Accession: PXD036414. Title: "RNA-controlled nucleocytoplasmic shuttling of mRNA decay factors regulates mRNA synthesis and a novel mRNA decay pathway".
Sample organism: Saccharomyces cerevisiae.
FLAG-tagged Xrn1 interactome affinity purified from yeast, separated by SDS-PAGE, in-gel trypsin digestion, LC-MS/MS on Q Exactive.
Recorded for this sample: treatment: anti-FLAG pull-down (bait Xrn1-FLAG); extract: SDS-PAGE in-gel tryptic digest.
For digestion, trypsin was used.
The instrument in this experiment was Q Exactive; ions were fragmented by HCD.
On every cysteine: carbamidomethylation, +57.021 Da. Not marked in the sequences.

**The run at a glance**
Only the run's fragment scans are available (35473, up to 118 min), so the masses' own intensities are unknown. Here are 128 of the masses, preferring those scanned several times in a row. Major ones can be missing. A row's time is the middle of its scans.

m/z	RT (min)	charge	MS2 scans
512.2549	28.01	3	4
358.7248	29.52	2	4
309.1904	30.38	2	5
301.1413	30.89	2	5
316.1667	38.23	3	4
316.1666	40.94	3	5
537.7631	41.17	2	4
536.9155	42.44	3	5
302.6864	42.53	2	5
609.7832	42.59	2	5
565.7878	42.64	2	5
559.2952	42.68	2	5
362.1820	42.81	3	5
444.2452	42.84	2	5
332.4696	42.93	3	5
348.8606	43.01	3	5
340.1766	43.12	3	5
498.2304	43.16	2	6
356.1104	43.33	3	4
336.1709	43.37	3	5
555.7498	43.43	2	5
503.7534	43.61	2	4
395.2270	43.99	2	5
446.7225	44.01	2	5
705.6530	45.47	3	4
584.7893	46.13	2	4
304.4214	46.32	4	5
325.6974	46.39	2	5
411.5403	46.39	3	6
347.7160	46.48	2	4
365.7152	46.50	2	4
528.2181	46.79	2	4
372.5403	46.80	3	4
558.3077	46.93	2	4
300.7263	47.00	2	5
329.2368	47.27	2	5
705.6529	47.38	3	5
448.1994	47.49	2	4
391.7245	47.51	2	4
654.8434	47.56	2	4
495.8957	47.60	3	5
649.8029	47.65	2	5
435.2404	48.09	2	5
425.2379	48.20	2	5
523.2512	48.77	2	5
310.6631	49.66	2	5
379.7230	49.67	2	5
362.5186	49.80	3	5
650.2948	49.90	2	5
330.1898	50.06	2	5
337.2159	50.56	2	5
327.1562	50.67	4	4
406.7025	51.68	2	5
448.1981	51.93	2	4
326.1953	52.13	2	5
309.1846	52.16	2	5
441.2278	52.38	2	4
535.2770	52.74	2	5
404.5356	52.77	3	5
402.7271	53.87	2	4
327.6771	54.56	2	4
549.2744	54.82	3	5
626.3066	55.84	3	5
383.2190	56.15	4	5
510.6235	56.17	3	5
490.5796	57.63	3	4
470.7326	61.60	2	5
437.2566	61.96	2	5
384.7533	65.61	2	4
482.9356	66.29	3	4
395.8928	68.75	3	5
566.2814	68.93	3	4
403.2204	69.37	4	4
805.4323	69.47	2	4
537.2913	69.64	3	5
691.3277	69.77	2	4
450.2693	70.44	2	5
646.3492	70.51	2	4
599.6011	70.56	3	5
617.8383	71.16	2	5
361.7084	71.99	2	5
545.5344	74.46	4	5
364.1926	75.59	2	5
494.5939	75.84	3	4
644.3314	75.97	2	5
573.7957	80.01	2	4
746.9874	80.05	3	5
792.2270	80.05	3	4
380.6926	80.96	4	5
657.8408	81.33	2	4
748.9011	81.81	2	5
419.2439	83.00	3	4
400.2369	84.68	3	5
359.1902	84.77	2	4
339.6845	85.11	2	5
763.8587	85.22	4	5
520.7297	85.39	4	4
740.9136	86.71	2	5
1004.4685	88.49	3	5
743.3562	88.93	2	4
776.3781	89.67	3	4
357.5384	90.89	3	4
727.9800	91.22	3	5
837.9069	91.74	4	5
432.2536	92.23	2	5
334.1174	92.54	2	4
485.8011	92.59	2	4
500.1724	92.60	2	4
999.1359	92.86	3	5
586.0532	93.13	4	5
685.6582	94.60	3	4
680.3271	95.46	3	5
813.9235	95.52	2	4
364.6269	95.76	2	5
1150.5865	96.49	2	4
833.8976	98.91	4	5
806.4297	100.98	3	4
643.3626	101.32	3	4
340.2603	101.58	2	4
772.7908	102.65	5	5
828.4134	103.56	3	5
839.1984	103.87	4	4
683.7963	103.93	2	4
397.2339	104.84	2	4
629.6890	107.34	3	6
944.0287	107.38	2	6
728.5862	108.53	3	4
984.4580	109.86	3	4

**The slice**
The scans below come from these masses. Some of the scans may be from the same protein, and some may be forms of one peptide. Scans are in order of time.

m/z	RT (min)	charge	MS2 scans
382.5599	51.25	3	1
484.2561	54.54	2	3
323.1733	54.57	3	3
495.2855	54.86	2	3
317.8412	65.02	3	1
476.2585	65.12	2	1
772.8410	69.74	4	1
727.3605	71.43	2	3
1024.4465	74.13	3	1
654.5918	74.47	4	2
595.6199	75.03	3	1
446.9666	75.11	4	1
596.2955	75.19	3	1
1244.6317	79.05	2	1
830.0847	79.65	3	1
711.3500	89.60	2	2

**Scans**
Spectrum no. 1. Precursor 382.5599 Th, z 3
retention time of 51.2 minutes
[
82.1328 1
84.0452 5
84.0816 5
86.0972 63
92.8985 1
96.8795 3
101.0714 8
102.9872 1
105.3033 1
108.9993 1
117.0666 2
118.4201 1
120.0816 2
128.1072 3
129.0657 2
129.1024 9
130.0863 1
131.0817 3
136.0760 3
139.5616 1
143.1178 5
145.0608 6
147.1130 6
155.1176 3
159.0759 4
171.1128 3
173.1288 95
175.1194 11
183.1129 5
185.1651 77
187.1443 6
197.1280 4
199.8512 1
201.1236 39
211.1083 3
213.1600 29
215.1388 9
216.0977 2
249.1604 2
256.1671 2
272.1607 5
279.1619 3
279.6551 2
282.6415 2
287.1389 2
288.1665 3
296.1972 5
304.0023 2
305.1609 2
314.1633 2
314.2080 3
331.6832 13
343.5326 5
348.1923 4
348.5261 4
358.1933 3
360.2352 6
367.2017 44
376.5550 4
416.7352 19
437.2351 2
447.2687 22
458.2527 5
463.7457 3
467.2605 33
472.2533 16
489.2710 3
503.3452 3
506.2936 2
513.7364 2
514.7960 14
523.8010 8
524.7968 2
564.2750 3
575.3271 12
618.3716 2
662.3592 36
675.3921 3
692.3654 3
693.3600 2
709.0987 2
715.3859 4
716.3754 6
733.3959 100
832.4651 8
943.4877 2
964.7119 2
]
Shortlist:
1) VLTVASQSGKR (99%)
Source protein: Enhancer of mRNA-decapping protein 3 (EDC3, P39998)
Matched peaks:
imm(Q-NH3): 84.0452
imm(K-NH3): 84.0816
imm(L/I): 86.0972
imm(Q): 101.0714
internal SG-CO: 117.0666
internal AS-CO: 131.0817
internal VA-CO: 143.1178
internal SG: 145.0608
internal AS: 159.0759
internal VA: 171.1128
internal TV-CO: 173.1288
y1: 175.1194
internal TV-H2O: 183.1129
a2: 185.1651
internal LT-CO: 187.1443
internal LT-H2O: 197.1280
internal TV: 201.1236
b2: 213.1600
internal LT: 215.1388
internal SQ: 216.0977
internal TVA: 272.1607
y5-H2O++: 279.1619
y5-NH3++: 279.6551
y5++: 288.1665
b3-H2O: 296.1972
b3: 314.2080
y6++: 331.6832
y7-H2O++: 358.1933
y3: 360.2352
y7++: 367.2017
parent-H2O+++: 376.5550
y8++: 416.7352
y4: 447.2687
y9-H2O++: 458.2527
y9++: 467.2605
y10-H2O++: 514.7960
y10++: 523.8010
y5: 575.3271
y6: 662.3592
y7-H2O: 715.3859
y7-NH3: 716.3754
y7: 733.3959
y8: 832.4651

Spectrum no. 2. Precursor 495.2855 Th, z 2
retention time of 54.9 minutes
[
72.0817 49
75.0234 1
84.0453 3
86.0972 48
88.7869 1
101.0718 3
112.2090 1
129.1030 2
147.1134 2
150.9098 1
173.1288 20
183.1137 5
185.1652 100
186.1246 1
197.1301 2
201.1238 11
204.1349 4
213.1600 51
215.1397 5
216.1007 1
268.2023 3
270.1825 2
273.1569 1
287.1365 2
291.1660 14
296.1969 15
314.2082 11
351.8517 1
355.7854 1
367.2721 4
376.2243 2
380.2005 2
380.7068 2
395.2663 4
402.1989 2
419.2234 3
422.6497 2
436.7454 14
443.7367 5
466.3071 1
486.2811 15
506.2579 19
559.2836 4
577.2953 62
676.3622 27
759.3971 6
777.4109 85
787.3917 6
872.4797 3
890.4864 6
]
Against scan 1, the neutral mass is about 156.10 Da lighter. Shared peaks include that scan's b2 and b3. Shifted by that mass: that scan's y3 to 204.1349 (y2 here), y4 to 291.1660 (y3 here), y5 to 419.2234 (y4 here), y6 to 506.2579 (y5 here), y7 to 577.2953 (y6 here).
Shortlist:
1) VLTVASQSGK (99%)
Source protein: Enhancer of mRNA-decapping protein 3 (EDC3, P39998)
Matched peaks:
imm(V): 72.0817
imm(Q-NH3): 84.0453
imm(L/I): 86.0972
imm(Q): 101.0718
y1-H2O: 129.1030
y1: 147.1134
internal TV-CO: 173.1288
internal TV-H2O: 183.1137
a2: 185.1652
y2-H2O: 186.1246
internal LT-H2O: 197.1301
internal TV: 201.1238
y2: 204.1349
b2: 213.1600
internal LT: 215.1397
y3-H2O: 273.1569
internal ASQ: 287.1365
y3: 291.1660
b3-H2O: 296.1969
b3: 314.2082
y8-H2O++: 380.2005
b4-H2O: 395.2663
y4-NH3: 402.1989
y4: 419.2234
y9-H2O++: 436.7454
b5-H2O: 466.3071
parent-H2O++: 486.2811
y5: 506.2579
y6-H2O: 559.2836
y6: 577.2953
y7: 676.3622
y8-H2O: 759.3971
y8: 777.4109
y9-H2O: 872.4797
y9: 890.4864

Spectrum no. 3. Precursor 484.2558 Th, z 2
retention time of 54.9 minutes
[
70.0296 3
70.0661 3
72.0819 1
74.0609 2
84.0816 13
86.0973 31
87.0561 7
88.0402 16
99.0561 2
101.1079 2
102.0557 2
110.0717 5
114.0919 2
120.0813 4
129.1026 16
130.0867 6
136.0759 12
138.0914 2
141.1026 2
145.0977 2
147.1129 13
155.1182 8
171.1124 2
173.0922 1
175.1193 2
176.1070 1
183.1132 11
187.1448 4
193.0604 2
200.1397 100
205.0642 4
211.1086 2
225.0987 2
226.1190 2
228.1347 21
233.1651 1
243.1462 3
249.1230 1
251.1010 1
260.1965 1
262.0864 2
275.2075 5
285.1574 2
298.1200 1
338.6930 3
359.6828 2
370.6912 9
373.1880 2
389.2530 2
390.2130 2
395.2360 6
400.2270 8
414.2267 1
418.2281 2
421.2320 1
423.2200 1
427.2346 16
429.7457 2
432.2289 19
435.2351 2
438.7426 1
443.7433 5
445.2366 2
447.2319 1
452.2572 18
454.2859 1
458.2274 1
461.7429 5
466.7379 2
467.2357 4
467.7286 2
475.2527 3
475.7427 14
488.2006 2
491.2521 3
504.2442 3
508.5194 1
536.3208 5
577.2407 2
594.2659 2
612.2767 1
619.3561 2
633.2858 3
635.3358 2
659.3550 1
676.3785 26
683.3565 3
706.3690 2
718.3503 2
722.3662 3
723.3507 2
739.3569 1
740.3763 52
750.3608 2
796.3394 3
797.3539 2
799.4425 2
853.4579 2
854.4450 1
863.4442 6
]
Shortlist:
1) NLGM(+15.99)FNKK (99%)
Source protein: Enhancer of mRNA-decapping protein 3 (EDC3, P39998)
Matched peaks:
imm(K-NH3): 84.0816
imm(L/I): 86.0973
a1: 87.0561
imm(K): 101.1079
imm(F): 120.0813
y1-H2O: 129.1026
y1-NH3: 130.0867
y1: 147.1129
internal LG: 171.1124
a2: 200.1397
internal GM(+15.99): 205.0642
b2-NH3: 211.1086
b2: 228.1347
internal NK: 243.1462
y2: 275.2075
b3: 285.1574
y6-CH4SO++: 338.6930
y6++: 370.6912
y3: 389.2530
internal FNK: 390.2130
y7-CH4SO++: 395.2360
y7++: 427.2346
parent-CH4SO++: 452.2572
parent-H2O++: 475.2527
parent-NH3++: 475.7427
y4: 536.3208
y5-CH4SO: 619.3561
y6-CH4SO: 676.3785
y5: 683.3565
y6-NH3: 723.3507
y6: 740.3763
y7: 853.4579

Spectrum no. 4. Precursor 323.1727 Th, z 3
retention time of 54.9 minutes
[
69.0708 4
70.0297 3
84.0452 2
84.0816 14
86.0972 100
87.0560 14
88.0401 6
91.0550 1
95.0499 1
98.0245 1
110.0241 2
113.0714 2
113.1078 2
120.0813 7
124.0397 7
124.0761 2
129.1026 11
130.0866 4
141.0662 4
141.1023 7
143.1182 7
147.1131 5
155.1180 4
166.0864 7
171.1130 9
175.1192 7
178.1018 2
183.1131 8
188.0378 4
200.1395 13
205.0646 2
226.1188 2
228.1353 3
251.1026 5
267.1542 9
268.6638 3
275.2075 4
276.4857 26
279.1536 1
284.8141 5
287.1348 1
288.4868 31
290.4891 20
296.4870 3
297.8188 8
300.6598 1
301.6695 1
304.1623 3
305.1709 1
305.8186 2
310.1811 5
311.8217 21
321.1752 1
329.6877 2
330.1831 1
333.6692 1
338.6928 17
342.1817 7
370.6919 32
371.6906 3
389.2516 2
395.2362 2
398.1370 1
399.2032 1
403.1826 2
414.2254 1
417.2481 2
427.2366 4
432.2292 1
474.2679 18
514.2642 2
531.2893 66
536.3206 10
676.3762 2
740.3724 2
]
Same neutral mass as scan 3, at another charge and at about the same time. Shared peaks include that scan's b2, y1, y2, y3, y4, y6, y6++ and y7++.
Shortlist:
1) NLGM(+15.99)FNKK (99%)
Source protein: Enhancer of mRNA-decapping protein 3 (EDC3, P39998)
Matched peaks:
imm(K-NH3): 84.0816
imm(L/I): 86.0972
a1: 87.0560
imm(F): 120.0813
y1-H2O: 129.1026
y1-NH3: 130.0866
y1: 147.1131
a2: 200.1395
b2: 228.1353
y4++: 268.6638
y2: 275.2075
y5-CH4SO++: 310.1811
y5-NH3++: 333.6692
y6-CH4SO++: 338.6928
y5++: 342.1817
y6++: 370.6919
y3: 389.2516
y7-CH4SO++: 395.2362
y7++: 427.2366
y4: 536.3206
y6-CH4SO: 676.3762
y6: 740.3724

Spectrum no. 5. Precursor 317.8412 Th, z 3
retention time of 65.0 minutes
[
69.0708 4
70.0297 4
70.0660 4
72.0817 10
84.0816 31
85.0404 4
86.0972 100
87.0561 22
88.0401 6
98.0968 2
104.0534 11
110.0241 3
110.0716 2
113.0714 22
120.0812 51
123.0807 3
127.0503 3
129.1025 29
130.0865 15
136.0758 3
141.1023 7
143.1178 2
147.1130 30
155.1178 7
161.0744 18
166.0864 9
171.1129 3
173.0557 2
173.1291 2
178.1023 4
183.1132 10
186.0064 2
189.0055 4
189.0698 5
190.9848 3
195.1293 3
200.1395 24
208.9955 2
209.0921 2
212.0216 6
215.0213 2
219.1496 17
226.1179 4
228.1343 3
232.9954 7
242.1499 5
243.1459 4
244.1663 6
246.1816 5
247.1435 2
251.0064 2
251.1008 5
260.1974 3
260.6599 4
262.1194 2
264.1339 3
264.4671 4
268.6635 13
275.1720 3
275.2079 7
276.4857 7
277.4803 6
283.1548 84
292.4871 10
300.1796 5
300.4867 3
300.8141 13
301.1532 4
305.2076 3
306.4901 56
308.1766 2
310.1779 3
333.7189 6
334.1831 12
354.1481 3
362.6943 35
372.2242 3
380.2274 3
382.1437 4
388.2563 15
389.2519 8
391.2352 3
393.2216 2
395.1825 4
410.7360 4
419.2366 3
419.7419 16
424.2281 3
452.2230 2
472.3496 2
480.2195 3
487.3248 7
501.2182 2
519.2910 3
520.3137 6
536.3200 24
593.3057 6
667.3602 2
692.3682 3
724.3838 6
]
Compared with scan 4, the neutral mass is about 15.99 Da lighter. The peaks in common include that scan's b2, y1, y2, y3, y4 and y4++. Shifted by that mass, divided by the ion's charge: scan 4's y5++ to 334.1831, y6 to 724.3838, y6++ to 362.6943, y7++ to 419.2366.
Shortlist:
1) NLGMFNKK (99%)
Source protein: Enhancer of mRNA-decapping protein 3 (EDC3, P39998)
Matched peaks:
imm(K-NH3): 84.0816
imm(L/I): 86.0972
a1: 87.0561
imm(M): 104.0534
imm(F): 120.0812
y1-H2O: 129.1025
y1-NH3: 130.0865
y1: 147.1130
y3++: 195.1293
a2: 200.1395
b2: 228.1343
y4++: 268.6635
y2: 275.2079
y5++: 334.1831
y6++: 362.6943
y3-NH3: 372.2242
y3: 389.2519
y7++: 419.2366
y4-NH3: 519.2910
y4: 536.3200
y5: 667.3602
y6: 724.3838

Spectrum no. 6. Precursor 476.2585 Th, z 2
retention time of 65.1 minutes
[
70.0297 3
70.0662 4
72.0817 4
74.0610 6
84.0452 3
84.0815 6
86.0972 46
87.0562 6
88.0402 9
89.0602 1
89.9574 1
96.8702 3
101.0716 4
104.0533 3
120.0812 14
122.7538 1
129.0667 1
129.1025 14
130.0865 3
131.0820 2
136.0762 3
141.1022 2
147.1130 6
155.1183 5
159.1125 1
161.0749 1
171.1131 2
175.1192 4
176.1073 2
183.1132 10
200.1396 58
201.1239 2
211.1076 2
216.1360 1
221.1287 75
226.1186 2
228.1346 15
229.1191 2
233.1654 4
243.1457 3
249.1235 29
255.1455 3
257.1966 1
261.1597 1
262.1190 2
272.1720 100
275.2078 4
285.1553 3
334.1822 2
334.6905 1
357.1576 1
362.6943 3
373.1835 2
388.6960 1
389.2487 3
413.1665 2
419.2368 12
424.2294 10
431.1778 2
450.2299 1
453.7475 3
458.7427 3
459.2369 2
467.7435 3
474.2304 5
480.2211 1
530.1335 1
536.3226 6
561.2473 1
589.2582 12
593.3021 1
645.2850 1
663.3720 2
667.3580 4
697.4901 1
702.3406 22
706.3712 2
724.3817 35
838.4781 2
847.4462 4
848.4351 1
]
The same neutral mass as scan 5, in a different charge state and at about the same time. Shared peaks include that scan's y2, y3, y4, y5, y5++, y6, y6++ and y7++.
Shortlist:
1) NLGMFNKK (99%)
Source protein: Enhancer of mRNA-decapping protein 3 (EDC3, P39998)
Matched peaks:
imm(K-NH3): 84.0815
imm(L/I): 86.0972
a1: 87.0562
imm(M): 104.0533
imm(F): 120.0812
y1-H2O: 129.1025
y1-NH3: 130.0865
y1: 147.1130
a2: 200.1396
b2-NH3: 211.1076
b2: 228.1346
y2-H2O: 257.1966
y2: 275.2078
b3: 285.1553
y5++: 334.1822
y6++: 362.6943
y3: 389.2487
y7++: 419.2368
parent-NH3++: 467.7435
y4: 536.3226
y5: 667.3580
y6: 724.3817

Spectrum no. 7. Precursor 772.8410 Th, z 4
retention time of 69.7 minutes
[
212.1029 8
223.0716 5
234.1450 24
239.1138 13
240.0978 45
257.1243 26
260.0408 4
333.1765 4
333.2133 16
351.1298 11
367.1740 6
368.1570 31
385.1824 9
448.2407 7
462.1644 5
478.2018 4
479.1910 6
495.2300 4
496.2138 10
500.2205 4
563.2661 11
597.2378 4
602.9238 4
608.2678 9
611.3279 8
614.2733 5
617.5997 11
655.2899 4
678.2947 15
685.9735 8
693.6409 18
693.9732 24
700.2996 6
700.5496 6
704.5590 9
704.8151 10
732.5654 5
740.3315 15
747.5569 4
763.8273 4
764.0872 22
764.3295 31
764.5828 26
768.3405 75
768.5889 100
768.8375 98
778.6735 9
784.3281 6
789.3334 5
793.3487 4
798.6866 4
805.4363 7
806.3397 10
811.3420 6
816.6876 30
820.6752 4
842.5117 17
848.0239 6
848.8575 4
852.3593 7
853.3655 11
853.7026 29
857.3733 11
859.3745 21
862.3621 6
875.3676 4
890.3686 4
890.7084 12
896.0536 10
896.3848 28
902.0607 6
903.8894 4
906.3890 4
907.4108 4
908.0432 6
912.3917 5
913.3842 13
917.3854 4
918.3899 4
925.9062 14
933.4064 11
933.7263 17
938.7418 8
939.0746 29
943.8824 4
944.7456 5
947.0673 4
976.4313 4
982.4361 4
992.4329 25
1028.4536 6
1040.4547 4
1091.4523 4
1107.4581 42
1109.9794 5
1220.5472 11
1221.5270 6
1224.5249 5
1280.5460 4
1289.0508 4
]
Shortlist:
1) QQQQQNDYNQNRGEHIDWQDDDVSK (99%)
Source protein: Enhancer of mRNA-decapping protein 3 (EDC3, P39998)
Matched peaks:
y2: 234.1450
b2-H2O: 239.1138
b2-NH3: 240.0978
b2: 257.1243
y3: 333.2133
b3-H2O: 367.1740
b3-NH3: 368.1570
b3: 385.1824
y4: 448.2407
b4-H2O: 495.2300
y5: 563.2661
y6: 678.2947
y17+++: 685.9735
y18+++: 740.3315
y13-NH3++: 763.8273
parent-H2O++++: 768.3405
parent-NH3++++: 768.5889
parent-NH3++++ iso1: 768.8375
y19+++: 778.6735
y7-NH3: 789.3334
b13-NH3++: 793.3487
y20+++: 816.6876
b7-H2O: 852.3593
b14-H2O++: 857.3733
y21+++: 859.3745
y22+++: 902.0607
y15++: 907.4108
b15-H2O++: 925.9062
y23+++: 944.7456
b16-H2O++: 982.4361
y8: 992.4329
y17++: 1028.4536
b17-NH3++: 1040.4547
y9: 1107.4581
y10: 1220.5472
y20++: 1224.5249

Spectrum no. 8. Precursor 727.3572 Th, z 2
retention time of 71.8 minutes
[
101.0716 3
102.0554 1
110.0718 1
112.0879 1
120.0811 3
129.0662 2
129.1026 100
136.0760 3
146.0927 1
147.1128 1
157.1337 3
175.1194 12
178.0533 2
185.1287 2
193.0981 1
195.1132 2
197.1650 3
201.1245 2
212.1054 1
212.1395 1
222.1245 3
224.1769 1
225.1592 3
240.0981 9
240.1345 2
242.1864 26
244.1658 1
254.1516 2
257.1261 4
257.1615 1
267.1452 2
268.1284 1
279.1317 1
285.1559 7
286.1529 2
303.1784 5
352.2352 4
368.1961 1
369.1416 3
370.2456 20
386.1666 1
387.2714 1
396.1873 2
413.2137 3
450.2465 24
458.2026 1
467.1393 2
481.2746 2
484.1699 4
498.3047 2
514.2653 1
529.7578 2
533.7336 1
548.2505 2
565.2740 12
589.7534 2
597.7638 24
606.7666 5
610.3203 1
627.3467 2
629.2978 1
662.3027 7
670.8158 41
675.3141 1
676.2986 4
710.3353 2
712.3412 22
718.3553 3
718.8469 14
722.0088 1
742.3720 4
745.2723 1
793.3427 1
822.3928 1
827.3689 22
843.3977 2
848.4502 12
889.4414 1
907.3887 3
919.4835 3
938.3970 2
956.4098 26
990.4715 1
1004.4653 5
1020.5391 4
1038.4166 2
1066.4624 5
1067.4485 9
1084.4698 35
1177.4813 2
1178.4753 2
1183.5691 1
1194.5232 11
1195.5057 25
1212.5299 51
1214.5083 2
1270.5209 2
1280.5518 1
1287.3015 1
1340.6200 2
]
Shortlist:
1) IKQQEDFDFQR (99%)
Source protein: Enhancer of mRNA-decapping protein 3 (EDC3, P39998)
Matched peaks:
imm(Q): 101.0716
imm(E): 102.0554
imm(R-NH3): 112.0879
imm(F): 120.0811
y1: 175.1194
b2-H2O: 224.1769
b2-NH3: 225.1592
b2: 242.1864
internal QQ: 257.1261
internal KQ: 257.1615
y2-NH3: 286.1529
y2: 303.1784
b3-H2O: 352.2352
b3: 370.2456
internal QQE: 386.1666
y3: 450.2465
b4-NH3: 481.2746
b4: 498.3047
internal KQQE: 514.2653
y8-H2O++: 533.7336
y4-NH3: 548.2505
y4: 565.2740
y9-H2O++: 597.7638
y9++: 606.7666
b5-NH3: 610.3203
b5: 627.3467
y10-NH3++: 662.3027
y10++: 670.8158
y5: 712.3412
parent-H2O++: 718.3553
parent-NH3++: 718.8469
b6: 742.3720
y6: 827.3689
b7: 889.4414
y7-H2O: 938.3970
y7: 956.4098
b8: 1004.4653
y8-H2O: 1066.4624
y8-NH3: 1067.4485
y8: 1084.4698
y9-H2O: 1194.5232
y9-NH3: 1195.5057
y9: 1212.5299
y10: 1340.6200

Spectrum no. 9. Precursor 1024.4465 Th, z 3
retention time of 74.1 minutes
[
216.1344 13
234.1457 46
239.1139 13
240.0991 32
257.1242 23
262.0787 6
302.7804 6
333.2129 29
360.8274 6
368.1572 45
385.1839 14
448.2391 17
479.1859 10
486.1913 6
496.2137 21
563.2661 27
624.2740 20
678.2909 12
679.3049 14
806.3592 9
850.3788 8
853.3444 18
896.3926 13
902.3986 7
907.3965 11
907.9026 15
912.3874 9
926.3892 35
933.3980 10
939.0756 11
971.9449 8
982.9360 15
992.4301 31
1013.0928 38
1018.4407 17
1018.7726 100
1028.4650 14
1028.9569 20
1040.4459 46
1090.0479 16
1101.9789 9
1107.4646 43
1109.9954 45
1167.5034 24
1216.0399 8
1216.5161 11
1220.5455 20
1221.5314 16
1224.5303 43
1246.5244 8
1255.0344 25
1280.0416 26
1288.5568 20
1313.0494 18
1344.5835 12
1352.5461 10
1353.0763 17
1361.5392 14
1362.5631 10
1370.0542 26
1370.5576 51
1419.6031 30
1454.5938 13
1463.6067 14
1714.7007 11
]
Compared with scan 7, the neutral mass is about 17.02 Da lighter. The peaks in common include that scan's y5, y6, y8, y9, y10, y15++, y17++ and y20++. Shifted by that mass: that scan's b3 to 368.1572.
Shortlist:
1) (-17.03)-QQQQQNDYNQNRGEHIDWQDDDVSK (99%)
Source protein: Enhancer of mRNA-decapping protein 3 (EDC3, P39998)
Matched peaks:
y2-H2O: 216.1344
y2: 234.1457
b2: 240.0991
internal QQ: 257.1242
y3: 333.2129
b3: 368.1572
internal QQQ: 385.1839
y4: 448.2391
b4-NH3: 479.1859
internal QQND: 486.1913
b4: 496.2137
y5: 563.2661
b5: 624.2740
y6: 678.2909
y11++: 679.3049
y7: 806.3592
y14++: 850.3788
b7: 853.3444
y15++: 907.3965
y15++ iso1: 907.9026
b15++: 926.3892
b16++: 982.9360
y8: 992.4301
parent-H2O+++: 1018.4407
parent-NH3+++: 1018.7726
y17++: 1028.4650
b17++: 1040.4459
y9: 1107.4646
y18++: 1109.9954
y19++: 1167.5034
y10: 1220.5455
y20++: 1224.5303
b20-NH3++: 1246.5244
b20++: 1255.0344
y21-NH3++: 1280.0416
y21++: 1288.5568
b22-NH3++: 1361.5392
b22++: 1370.0542
b22++ iso1: 1370.5576
b23++: 1419.6031
b24-NH3++: 1454.5938
b14: 1714.7007

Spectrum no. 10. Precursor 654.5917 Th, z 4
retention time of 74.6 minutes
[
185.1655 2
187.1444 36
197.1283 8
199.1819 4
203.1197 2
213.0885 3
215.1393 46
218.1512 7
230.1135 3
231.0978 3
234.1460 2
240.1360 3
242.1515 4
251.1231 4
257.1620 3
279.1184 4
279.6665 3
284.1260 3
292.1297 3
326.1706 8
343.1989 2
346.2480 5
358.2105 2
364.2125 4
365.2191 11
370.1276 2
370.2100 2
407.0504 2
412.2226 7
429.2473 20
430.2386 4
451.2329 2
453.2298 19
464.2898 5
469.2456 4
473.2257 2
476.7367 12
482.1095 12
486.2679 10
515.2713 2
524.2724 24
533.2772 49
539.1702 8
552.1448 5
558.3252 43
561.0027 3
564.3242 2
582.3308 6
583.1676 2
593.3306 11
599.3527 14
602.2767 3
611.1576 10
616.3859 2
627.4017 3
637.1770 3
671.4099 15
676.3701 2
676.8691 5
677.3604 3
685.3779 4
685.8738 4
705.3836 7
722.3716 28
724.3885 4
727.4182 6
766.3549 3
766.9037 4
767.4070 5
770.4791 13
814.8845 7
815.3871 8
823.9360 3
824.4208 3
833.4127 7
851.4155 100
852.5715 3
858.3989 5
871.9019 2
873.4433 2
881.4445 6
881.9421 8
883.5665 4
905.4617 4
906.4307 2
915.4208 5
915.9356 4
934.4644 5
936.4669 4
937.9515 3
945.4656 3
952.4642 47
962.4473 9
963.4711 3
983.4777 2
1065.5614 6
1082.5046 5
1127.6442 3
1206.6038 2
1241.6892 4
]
Shortlist:
1) KQTQLQQNNYQNDELVIPDAKK (99%)
Source protein: Enhancer of mRNA-decapping protein 3 (EDC3, P39998)
Matched peaks:
b2-NH3: 240.1360
b2: 257.1620
y5++: 279.6665
internal PDA: 284.1260
internal IPD: 326.1706
internal TQL: 343.1989
y3: 346.2480
b3: 358.2105
b6++: 364.2125
internal QLQ: 370.2100
internal PDAK: 412.2226
b4-NH3: 469.2456
b8-NH3++: 476.7367
b4: 486.2679
b9-H2O++: 533.2772
y5: 558.3252
y10++: 564.3242
b5-NH3: 582.3308
b5: 599.3527
y6: 671.4099
y12-H2O++: 676.3701
y12-NH3++: 676.8691
y12++: 685.3779
y12++ iso1: 685.8738
b6: 727.4182
y13++: 766.9037
y13++ iso1: 767.4070
y7: 770.4791
y14++: 823.9360
b14-NH3++: 858.3989
y8: 883.5665
y16-NH3++: 936.4669
y18++: 1065.5614
y10: 1127.6442
y11: 1241.6892

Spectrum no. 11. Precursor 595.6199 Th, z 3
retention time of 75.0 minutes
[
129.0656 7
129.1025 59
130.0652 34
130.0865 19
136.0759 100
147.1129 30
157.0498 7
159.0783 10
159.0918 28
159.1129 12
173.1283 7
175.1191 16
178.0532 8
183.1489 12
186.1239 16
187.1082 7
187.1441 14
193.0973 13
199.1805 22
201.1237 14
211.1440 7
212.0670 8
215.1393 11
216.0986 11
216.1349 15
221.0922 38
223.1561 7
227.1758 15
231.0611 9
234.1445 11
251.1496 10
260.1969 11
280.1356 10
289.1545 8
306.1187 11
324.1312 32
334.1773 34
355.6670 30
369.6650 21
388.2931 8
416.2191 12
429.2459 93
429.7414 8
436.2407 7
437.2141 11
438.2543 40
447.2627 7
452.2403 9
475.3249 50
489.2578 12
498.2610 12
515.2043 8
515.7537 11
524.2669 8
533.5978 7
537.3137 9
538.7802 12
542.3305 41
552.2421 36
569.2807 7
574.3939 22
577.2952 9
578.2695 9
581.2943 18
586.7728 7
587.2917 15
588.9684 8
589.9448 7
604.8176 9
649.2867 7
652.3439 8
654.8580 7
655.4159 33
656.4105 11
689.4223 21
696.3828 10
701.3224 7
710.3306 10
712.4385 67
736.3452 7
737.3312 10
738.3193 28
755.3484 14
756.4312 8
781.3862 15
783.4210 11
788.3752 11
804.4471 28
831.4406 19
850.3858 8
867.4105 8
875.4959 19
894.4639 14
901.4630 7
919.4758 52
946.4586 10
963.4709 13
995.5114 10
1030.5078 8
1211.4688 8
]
Shortlist:
1) GEHIDWQDDDVSKIK (99%)
Source protein: Enhancer of mRNA-decapping protein 3 (EDC3, P39998)
Matched peaks:
y1-H2O: 129.1025
y1-NH3: 130.0865
y1: 147.1129
a2: 159.0783
imm(W): 159.0918
y2: 260.1969
b3-H2O: 306.1187
b3: 324.1312
b6++: 369.6650
y3: 388.2931
b4: 437.2141
y4: 475.3249
y9-NH3++: 515.7537
y9++: 524.2669
y13+++: 533.5978
b5: 552.2421
y5: 574.3939
parent-NH3+++: 589.9448
y6: 689.4223
a6: 710.3306
b6: 738.3193
y7: 804.4471
y8-H2O: 901.4630
y8: 919.4758
y9-NH3: 1030.5078
b10: 1211.4688

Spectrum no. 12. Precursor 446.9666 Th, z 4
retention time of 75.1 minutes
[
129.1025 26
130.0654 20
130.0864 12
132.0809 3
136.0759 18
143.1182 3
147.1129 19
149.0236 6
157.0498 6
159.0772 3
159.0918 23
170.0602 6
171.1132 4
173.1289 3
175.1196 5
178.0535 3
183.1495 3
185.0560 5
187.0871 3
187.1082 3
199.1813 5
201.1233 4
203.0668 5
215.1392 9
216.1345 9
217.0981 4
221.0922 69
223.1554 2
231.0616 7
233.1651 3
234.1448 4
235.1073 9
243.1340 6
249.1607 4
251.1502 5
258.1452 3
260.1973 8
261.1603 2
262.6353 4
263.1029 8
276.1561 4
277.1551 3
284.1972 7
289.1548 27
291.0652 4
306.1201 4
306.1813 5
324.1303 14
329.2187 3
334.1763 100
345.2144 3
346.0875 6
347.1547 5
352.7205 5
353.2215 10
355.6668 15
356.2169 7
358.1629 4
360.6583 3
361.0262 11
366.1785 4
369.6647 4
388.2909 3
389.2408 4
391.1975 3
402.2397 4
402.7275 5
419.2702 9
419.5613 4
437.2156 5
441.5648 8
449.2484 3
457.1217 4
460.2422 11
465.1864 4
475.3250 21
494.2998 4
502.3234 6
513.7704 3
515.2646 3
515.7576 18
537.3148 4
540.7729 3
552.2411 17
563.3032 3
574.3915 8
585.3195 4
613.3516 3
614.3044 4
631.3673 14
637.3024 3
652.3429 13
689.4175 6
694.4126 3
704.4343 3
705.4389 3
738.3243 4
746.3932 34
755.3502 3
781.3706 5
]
The same neutral mass as scan 11, at another charge and at about the same time. Shared peaks include scan 11's b6, b6++, y1, y2, y3, y4, y5 and y6.
Shortlist:
1) GEHIDWQDDDVSKIK (99%)
Source protein: Enhancer of mRNA-decapping protein 3 (EDC3, P39998)
Matched peaks:
y1-H2O: 129.1025
y1-NH3: 130.0864
y1: 147.1129
a2: 159.0772
imm(W): 159.0918
y2: 260.1973
b3-H2O: 306.1201
b3: 324.1303
internal SKI: 329.2187
y6++: 345.2144
internal DDD: 346.0875
b6-H2O++: 360.6583
internal HID: 366.1785
b6++: 369.6647
y3: 388.2909
y7++: 402.7275
b4: 437.2156
y8++: 460.2422
y4: 475.3250
y9-H2O++: 515.2646
y9-NH3++: 515.7576
b5: 552.2411
y5: 574.3915
y6: 689.4175
b6: 738.3243

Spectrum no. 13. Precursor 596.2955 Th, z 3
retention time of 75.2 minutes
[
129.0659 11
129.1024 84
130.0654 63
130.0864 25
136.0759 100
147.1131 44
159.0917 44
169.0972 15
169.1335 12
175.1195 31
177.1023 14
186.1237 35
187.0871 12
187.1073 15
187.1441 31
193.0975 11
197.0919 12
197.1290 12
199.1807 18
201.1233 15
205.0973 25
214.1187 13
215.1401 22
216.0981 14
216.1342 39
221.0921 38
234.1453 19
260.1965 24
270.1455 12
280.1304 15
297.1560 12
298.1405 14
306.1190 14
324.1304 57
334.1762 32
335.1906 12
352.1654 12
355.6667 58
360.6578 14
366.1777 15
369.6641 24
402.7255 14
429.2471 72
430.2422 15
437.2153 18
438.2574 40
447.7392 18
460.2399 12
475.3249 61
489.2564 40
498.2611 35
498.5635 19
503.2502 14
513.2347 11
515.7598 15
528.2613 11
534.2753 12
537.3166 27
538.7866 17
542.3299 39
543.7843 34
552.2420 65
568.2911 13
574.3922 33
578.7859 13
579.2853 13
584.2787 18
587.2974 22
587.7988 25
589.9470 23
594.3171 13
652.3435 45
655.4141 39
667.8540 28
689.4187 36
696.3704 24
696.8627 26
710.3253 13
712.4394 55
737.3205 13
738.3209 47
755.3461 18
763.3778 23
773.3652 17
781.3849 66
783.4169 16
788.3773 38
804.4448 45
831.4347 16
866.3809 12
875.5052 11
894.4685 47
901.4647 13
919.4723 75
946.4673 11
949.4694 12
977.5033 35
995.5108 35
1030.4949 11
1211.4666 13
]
Shortlist:
1) GEHIDWQDDDVSKIK isolated at M+2 (90%)
Source protein: Enhancer of mRNA-decapping protein 3 (EDC3, P39998)
Matched peaks:
y1-H2O: 129.1024
y1-NH3: 130.0864
y1: 147.1131
imm(W): 159.0917
y2: 260.1965
b3-H2O: 306.1190
b3: 324.1304
b6-H2O++: 360.6578
internal HID: 366.1777
b6++: 369.6641
y7++: 402.7255
b4: 437.2153
y8++: 460.2399
y4: 475.3249
y9-NH3++: 515.7598
b5: 552.2420
y5: 574.3922
parent-NH3+++: 589.9470
y6: 689.4187
a6: 710.3253
b6: 738.3209
y7: 804.4448
b7: 866.3809
y8-H2O: 901.4647
y8: 919.4723
b10: 1211.4666

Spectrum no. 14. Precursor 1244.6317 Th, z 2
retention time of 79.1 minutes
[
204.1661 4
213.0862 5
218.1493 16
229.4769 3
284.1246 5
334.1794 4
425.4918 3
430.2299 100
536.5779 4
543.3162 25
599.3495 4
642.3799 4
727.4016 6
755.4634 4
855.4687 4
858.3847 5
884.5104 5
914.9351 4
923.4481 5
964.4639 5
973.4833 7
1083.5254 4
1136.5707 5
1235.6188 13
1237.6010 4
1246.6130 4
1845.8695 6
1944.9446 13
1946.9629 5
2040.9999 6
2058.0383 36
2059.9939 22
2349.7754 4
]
Shortlist:
1) KQTQLQQNNYQNDELVIPDAK isolated at M+1 (99%)
Source protein: Enhancer of mRNA-decapping protein 3 (EDC3, P39998)
Matched peaks:
internal PD: 213.0862
y2: 218.1493
internal PDA: 284.1246
y4: 430.2299
y5: 543.3162
b5: 599.3495
y6: 642.3799
b6: 727.4016
y7: 755.4634
b7: 855.4687
b14-NH3++: 858.3847
y8: 884.5104
b15-NH3++: 914.9351
b15++: 923.4481
b16-NH3++: 964.4639
parent-NH3++: 1235.6188
b10: 1246.6130
b15: 1845.8695
b16: 1944.9446
b17-NH3: 2040.9999
b17: 2058.0383

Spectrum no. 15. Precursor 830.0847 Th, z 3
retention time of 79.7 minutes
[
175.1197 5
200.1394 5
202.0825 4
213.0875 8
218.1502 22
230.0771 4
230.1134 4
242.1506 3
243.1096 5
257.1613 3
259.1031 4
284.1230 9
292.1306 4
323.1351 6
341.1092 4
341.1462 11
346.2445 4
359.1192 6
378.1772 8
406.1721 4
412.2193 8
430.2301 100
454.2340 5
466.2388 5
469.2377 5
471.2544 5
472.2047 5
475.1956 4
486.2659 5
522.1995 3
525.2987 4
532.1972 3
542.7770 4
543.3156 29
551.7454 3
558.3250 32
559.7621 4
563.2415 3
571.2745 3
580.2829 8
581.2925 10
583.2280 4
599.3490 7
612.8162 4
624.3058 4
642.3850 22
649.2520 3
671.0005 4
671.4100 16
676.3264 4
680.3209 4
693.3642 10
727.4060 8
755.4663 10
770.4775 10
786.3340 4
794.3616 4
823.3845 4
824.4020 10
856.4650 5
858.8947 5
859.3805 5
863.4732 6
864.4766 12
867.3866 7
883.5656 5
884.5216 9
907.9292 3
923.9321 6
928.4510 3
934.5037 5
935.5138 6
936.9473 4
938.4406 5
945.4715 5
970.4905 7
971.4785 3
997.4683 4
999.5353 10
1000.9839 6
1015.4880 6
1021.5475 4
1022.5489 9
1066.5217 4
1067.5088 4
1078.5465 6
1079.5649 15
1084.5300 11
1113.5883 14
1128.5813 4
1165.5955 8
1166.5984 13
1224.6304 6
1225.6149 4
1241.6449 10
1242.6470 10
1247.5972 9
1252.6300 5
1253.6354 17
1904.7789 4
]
Compared with scan 10, the neutral mass is about 127.11 Da lighter. Recurring here: that scan's b2, b4, b5 and b6.
Shortlist:
1) KQTQLQQ(+0.98)NNYQNDELVIPDAK (75%)
2) KQTQLQQN(+0.98)NYQNDELVIPDAK (20%)
Source protein: Enhancer of mRNA-decapping protein 3 (EDC3, P39998)
Matched peaks for the leading candidate:
y2-H2O: 200.1394
internal ND-CO: 202.0825
internal PD: 213.0875
y2: 218.1502
internal ND: 230.0771
internal QT: 230.1134
internal QL: 242.1506
internal QN: 243.1096
b2: 257.1613
internal PDA: 284.1230
internal YQ: 292.1306
internal NDE-H2O: 341.1092
internal NDE: 359.1192
internal NYQ: 406.1721
y4-H2O: 412.2193
y4: 430.2301
b4-NH3: 469.2377
internal QTQL: 471.2544
internal NDEL: 472.2047
b4: 486.2659
y5-H2O: 525.2987
b9++: 542.7770
y5: 543.3156
b5: 599.3490
y11-NH3++: 612.8162
b10++: 624.3058
y6: 642.3850
b6: 727.4060
y7: 755.4663
b13-NH3++: 794.3616
parent-NH3+++: 824.4020
b7: 856.4650
b14++: 867.3866
y8: 884.5216
b15++: 923.9321
y16-NH3++: 936.9473
b8: 970.4905
y9: 999.5353
b9-H2O: 1066.5217
b9-NH3: 1067.5088
b18++: 1078.5465
b9: 1084.5300
y10: 1113.5883
y11-NH3: 1224.6304
y11: 1241.6449
y11 iso1: 1242.6470
b10: 1247.5972

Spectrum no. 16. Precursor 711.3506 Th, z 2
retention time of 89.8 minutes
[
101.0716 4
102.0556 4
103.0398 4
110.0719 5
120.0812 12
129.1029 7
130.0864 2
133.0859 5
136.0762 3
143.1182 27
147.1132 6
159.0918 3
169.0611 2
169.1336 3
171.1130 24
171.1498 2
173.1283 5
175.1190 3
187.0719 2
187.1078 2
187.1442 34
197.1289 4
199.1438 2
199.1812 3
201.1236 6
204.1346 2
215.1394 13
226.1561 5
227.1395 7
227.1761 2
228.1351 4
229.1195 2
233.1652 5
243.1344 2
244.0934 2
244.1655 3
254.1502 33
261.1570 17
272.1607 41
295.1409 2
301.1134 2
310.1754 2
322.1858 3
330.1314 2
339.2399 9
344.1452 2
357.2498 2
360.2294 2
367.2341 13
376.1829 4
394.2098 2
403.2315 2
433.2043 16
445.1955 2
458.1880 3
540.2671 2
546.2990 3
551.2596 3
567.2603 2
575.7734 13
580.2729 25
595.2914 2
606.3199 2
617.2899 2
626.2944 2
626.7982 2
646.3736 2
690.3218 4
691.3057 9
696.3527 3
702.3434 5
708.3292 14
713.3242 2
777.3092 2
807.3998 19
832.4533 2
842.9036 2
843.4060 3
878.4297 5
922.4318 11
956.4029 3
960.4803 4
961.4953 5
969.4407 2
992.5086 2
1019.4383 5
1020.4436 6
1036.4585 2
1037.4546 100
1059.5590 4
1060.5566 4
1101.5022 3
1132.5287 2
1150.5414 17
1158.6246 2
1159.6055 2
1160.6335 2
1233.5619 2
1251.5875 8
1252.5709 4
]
Shortlist:
1) GLTLN(+0.98)DVQFGDGGK (99%)
Source protein: Enhancer of mRNA-decapping protein 3 (EDC3, P39998)
Matched peaks:
imm(Q): 101.0716
imm(F): 120.0812
y1-H2O: 129.1029
y1-NH3: 130.0864
a2: 143.1182
y1: 147.1132
b2: 171.1130
y2-NH3: 187.1078
internal LT-CO: 187.1442
internal LT-H2O: 197.1289
internal LN(+0.98)-CO: 201.1236
y2: 204.1346
internal LT: 215.1394
internal VQ: 228.1351
internal LN(+0.98): 229.1195
a3: 244.1655
b3-H2O: 254.1502
y3: 261.1570
b3: 272.1607
internal N(+0.98)DV: 330.1314
internal LN(+0.98)D: 344.1452
b4-H2O: 367.2341
y4: 376.1829
y5: 433.2043
internal TLN(+0.98)D: 445.1955
internal N(+0.98)DVQ: 458.1880
y11-NH3++: 567.2603
y11++: 575.7734
y6: 580.2729
y12-H2O++: 617.2899
y12++: 626.2944
y12++ iso1: 626.7982
y7-H2O: 690.3218
y7-NH3: 691.3057
b7-H2O: 696.3527
parent-H2O++: 702.3434
y7: 708.3292
y8: 807.3998
y9: 922.4318
y10-H2O: 1019.4383
y10-H2O iso1: 1020.4436
y10: 1037.4546
y11-H2O: 1132.5287
y11: 1150.5414
y12: 1251.5875

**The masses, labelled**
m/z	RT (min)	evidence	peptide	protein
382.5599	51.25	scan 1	VLTVASQSGKR	EDC3
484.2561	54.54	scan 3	NLGM(+15.99)FNKK	EDC3
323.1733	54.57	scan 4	NLGM(+15.99)FNKK	EDC3
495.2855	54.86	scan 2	VLTVASQSGK	EDC3
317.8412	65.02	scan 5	NLGMFNKK	EDC3
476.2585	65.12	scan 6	NLGMFNKK	EDC3
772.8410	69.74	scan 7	QQQQQNDYNQNRGEHIDWQDDDVSK	EDC3
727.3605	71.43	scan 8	IKQQEDFDFQR	EDC3
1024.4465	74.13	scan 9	(-17.03)-QQQQQNDYNQNRGEHIDWQDDDVSK	EDC3
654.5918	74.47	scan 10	KQTQLQQNNYQNDELVIPDAKK	EDC3
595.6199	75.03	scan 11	GEHIDWQDDDVSKIK	EDC3
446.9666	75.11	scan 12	GEHIDWQDDDVSKIK	EDC3
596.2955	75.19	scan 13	GEHIDWQDDDVSKIK isolated at M+2	EDC3
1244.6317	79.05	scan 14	KQTQLQQNNYQNDELVIPDAK isolated at M+1	EDC3
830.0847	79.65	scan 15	KQTQLQQ(+0.98)NNYQNDELVIPDAK (site uncertain)	EDC3
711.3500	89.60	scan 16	GLTLN(+0.98)DVQFGDGGK	EDC3

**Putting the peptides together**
- Scans 1, 2, 3, 4, 5, 6, 7, 8, 9, 10, 11, 12, 13, 14, 15 and 16: 9 peptides of Enhancer of mRNA-decapping protein 3 (EDC3, P39998). These scans cover residues 30-43, 59-69, 74-117 and 141-162 of its 551 residues.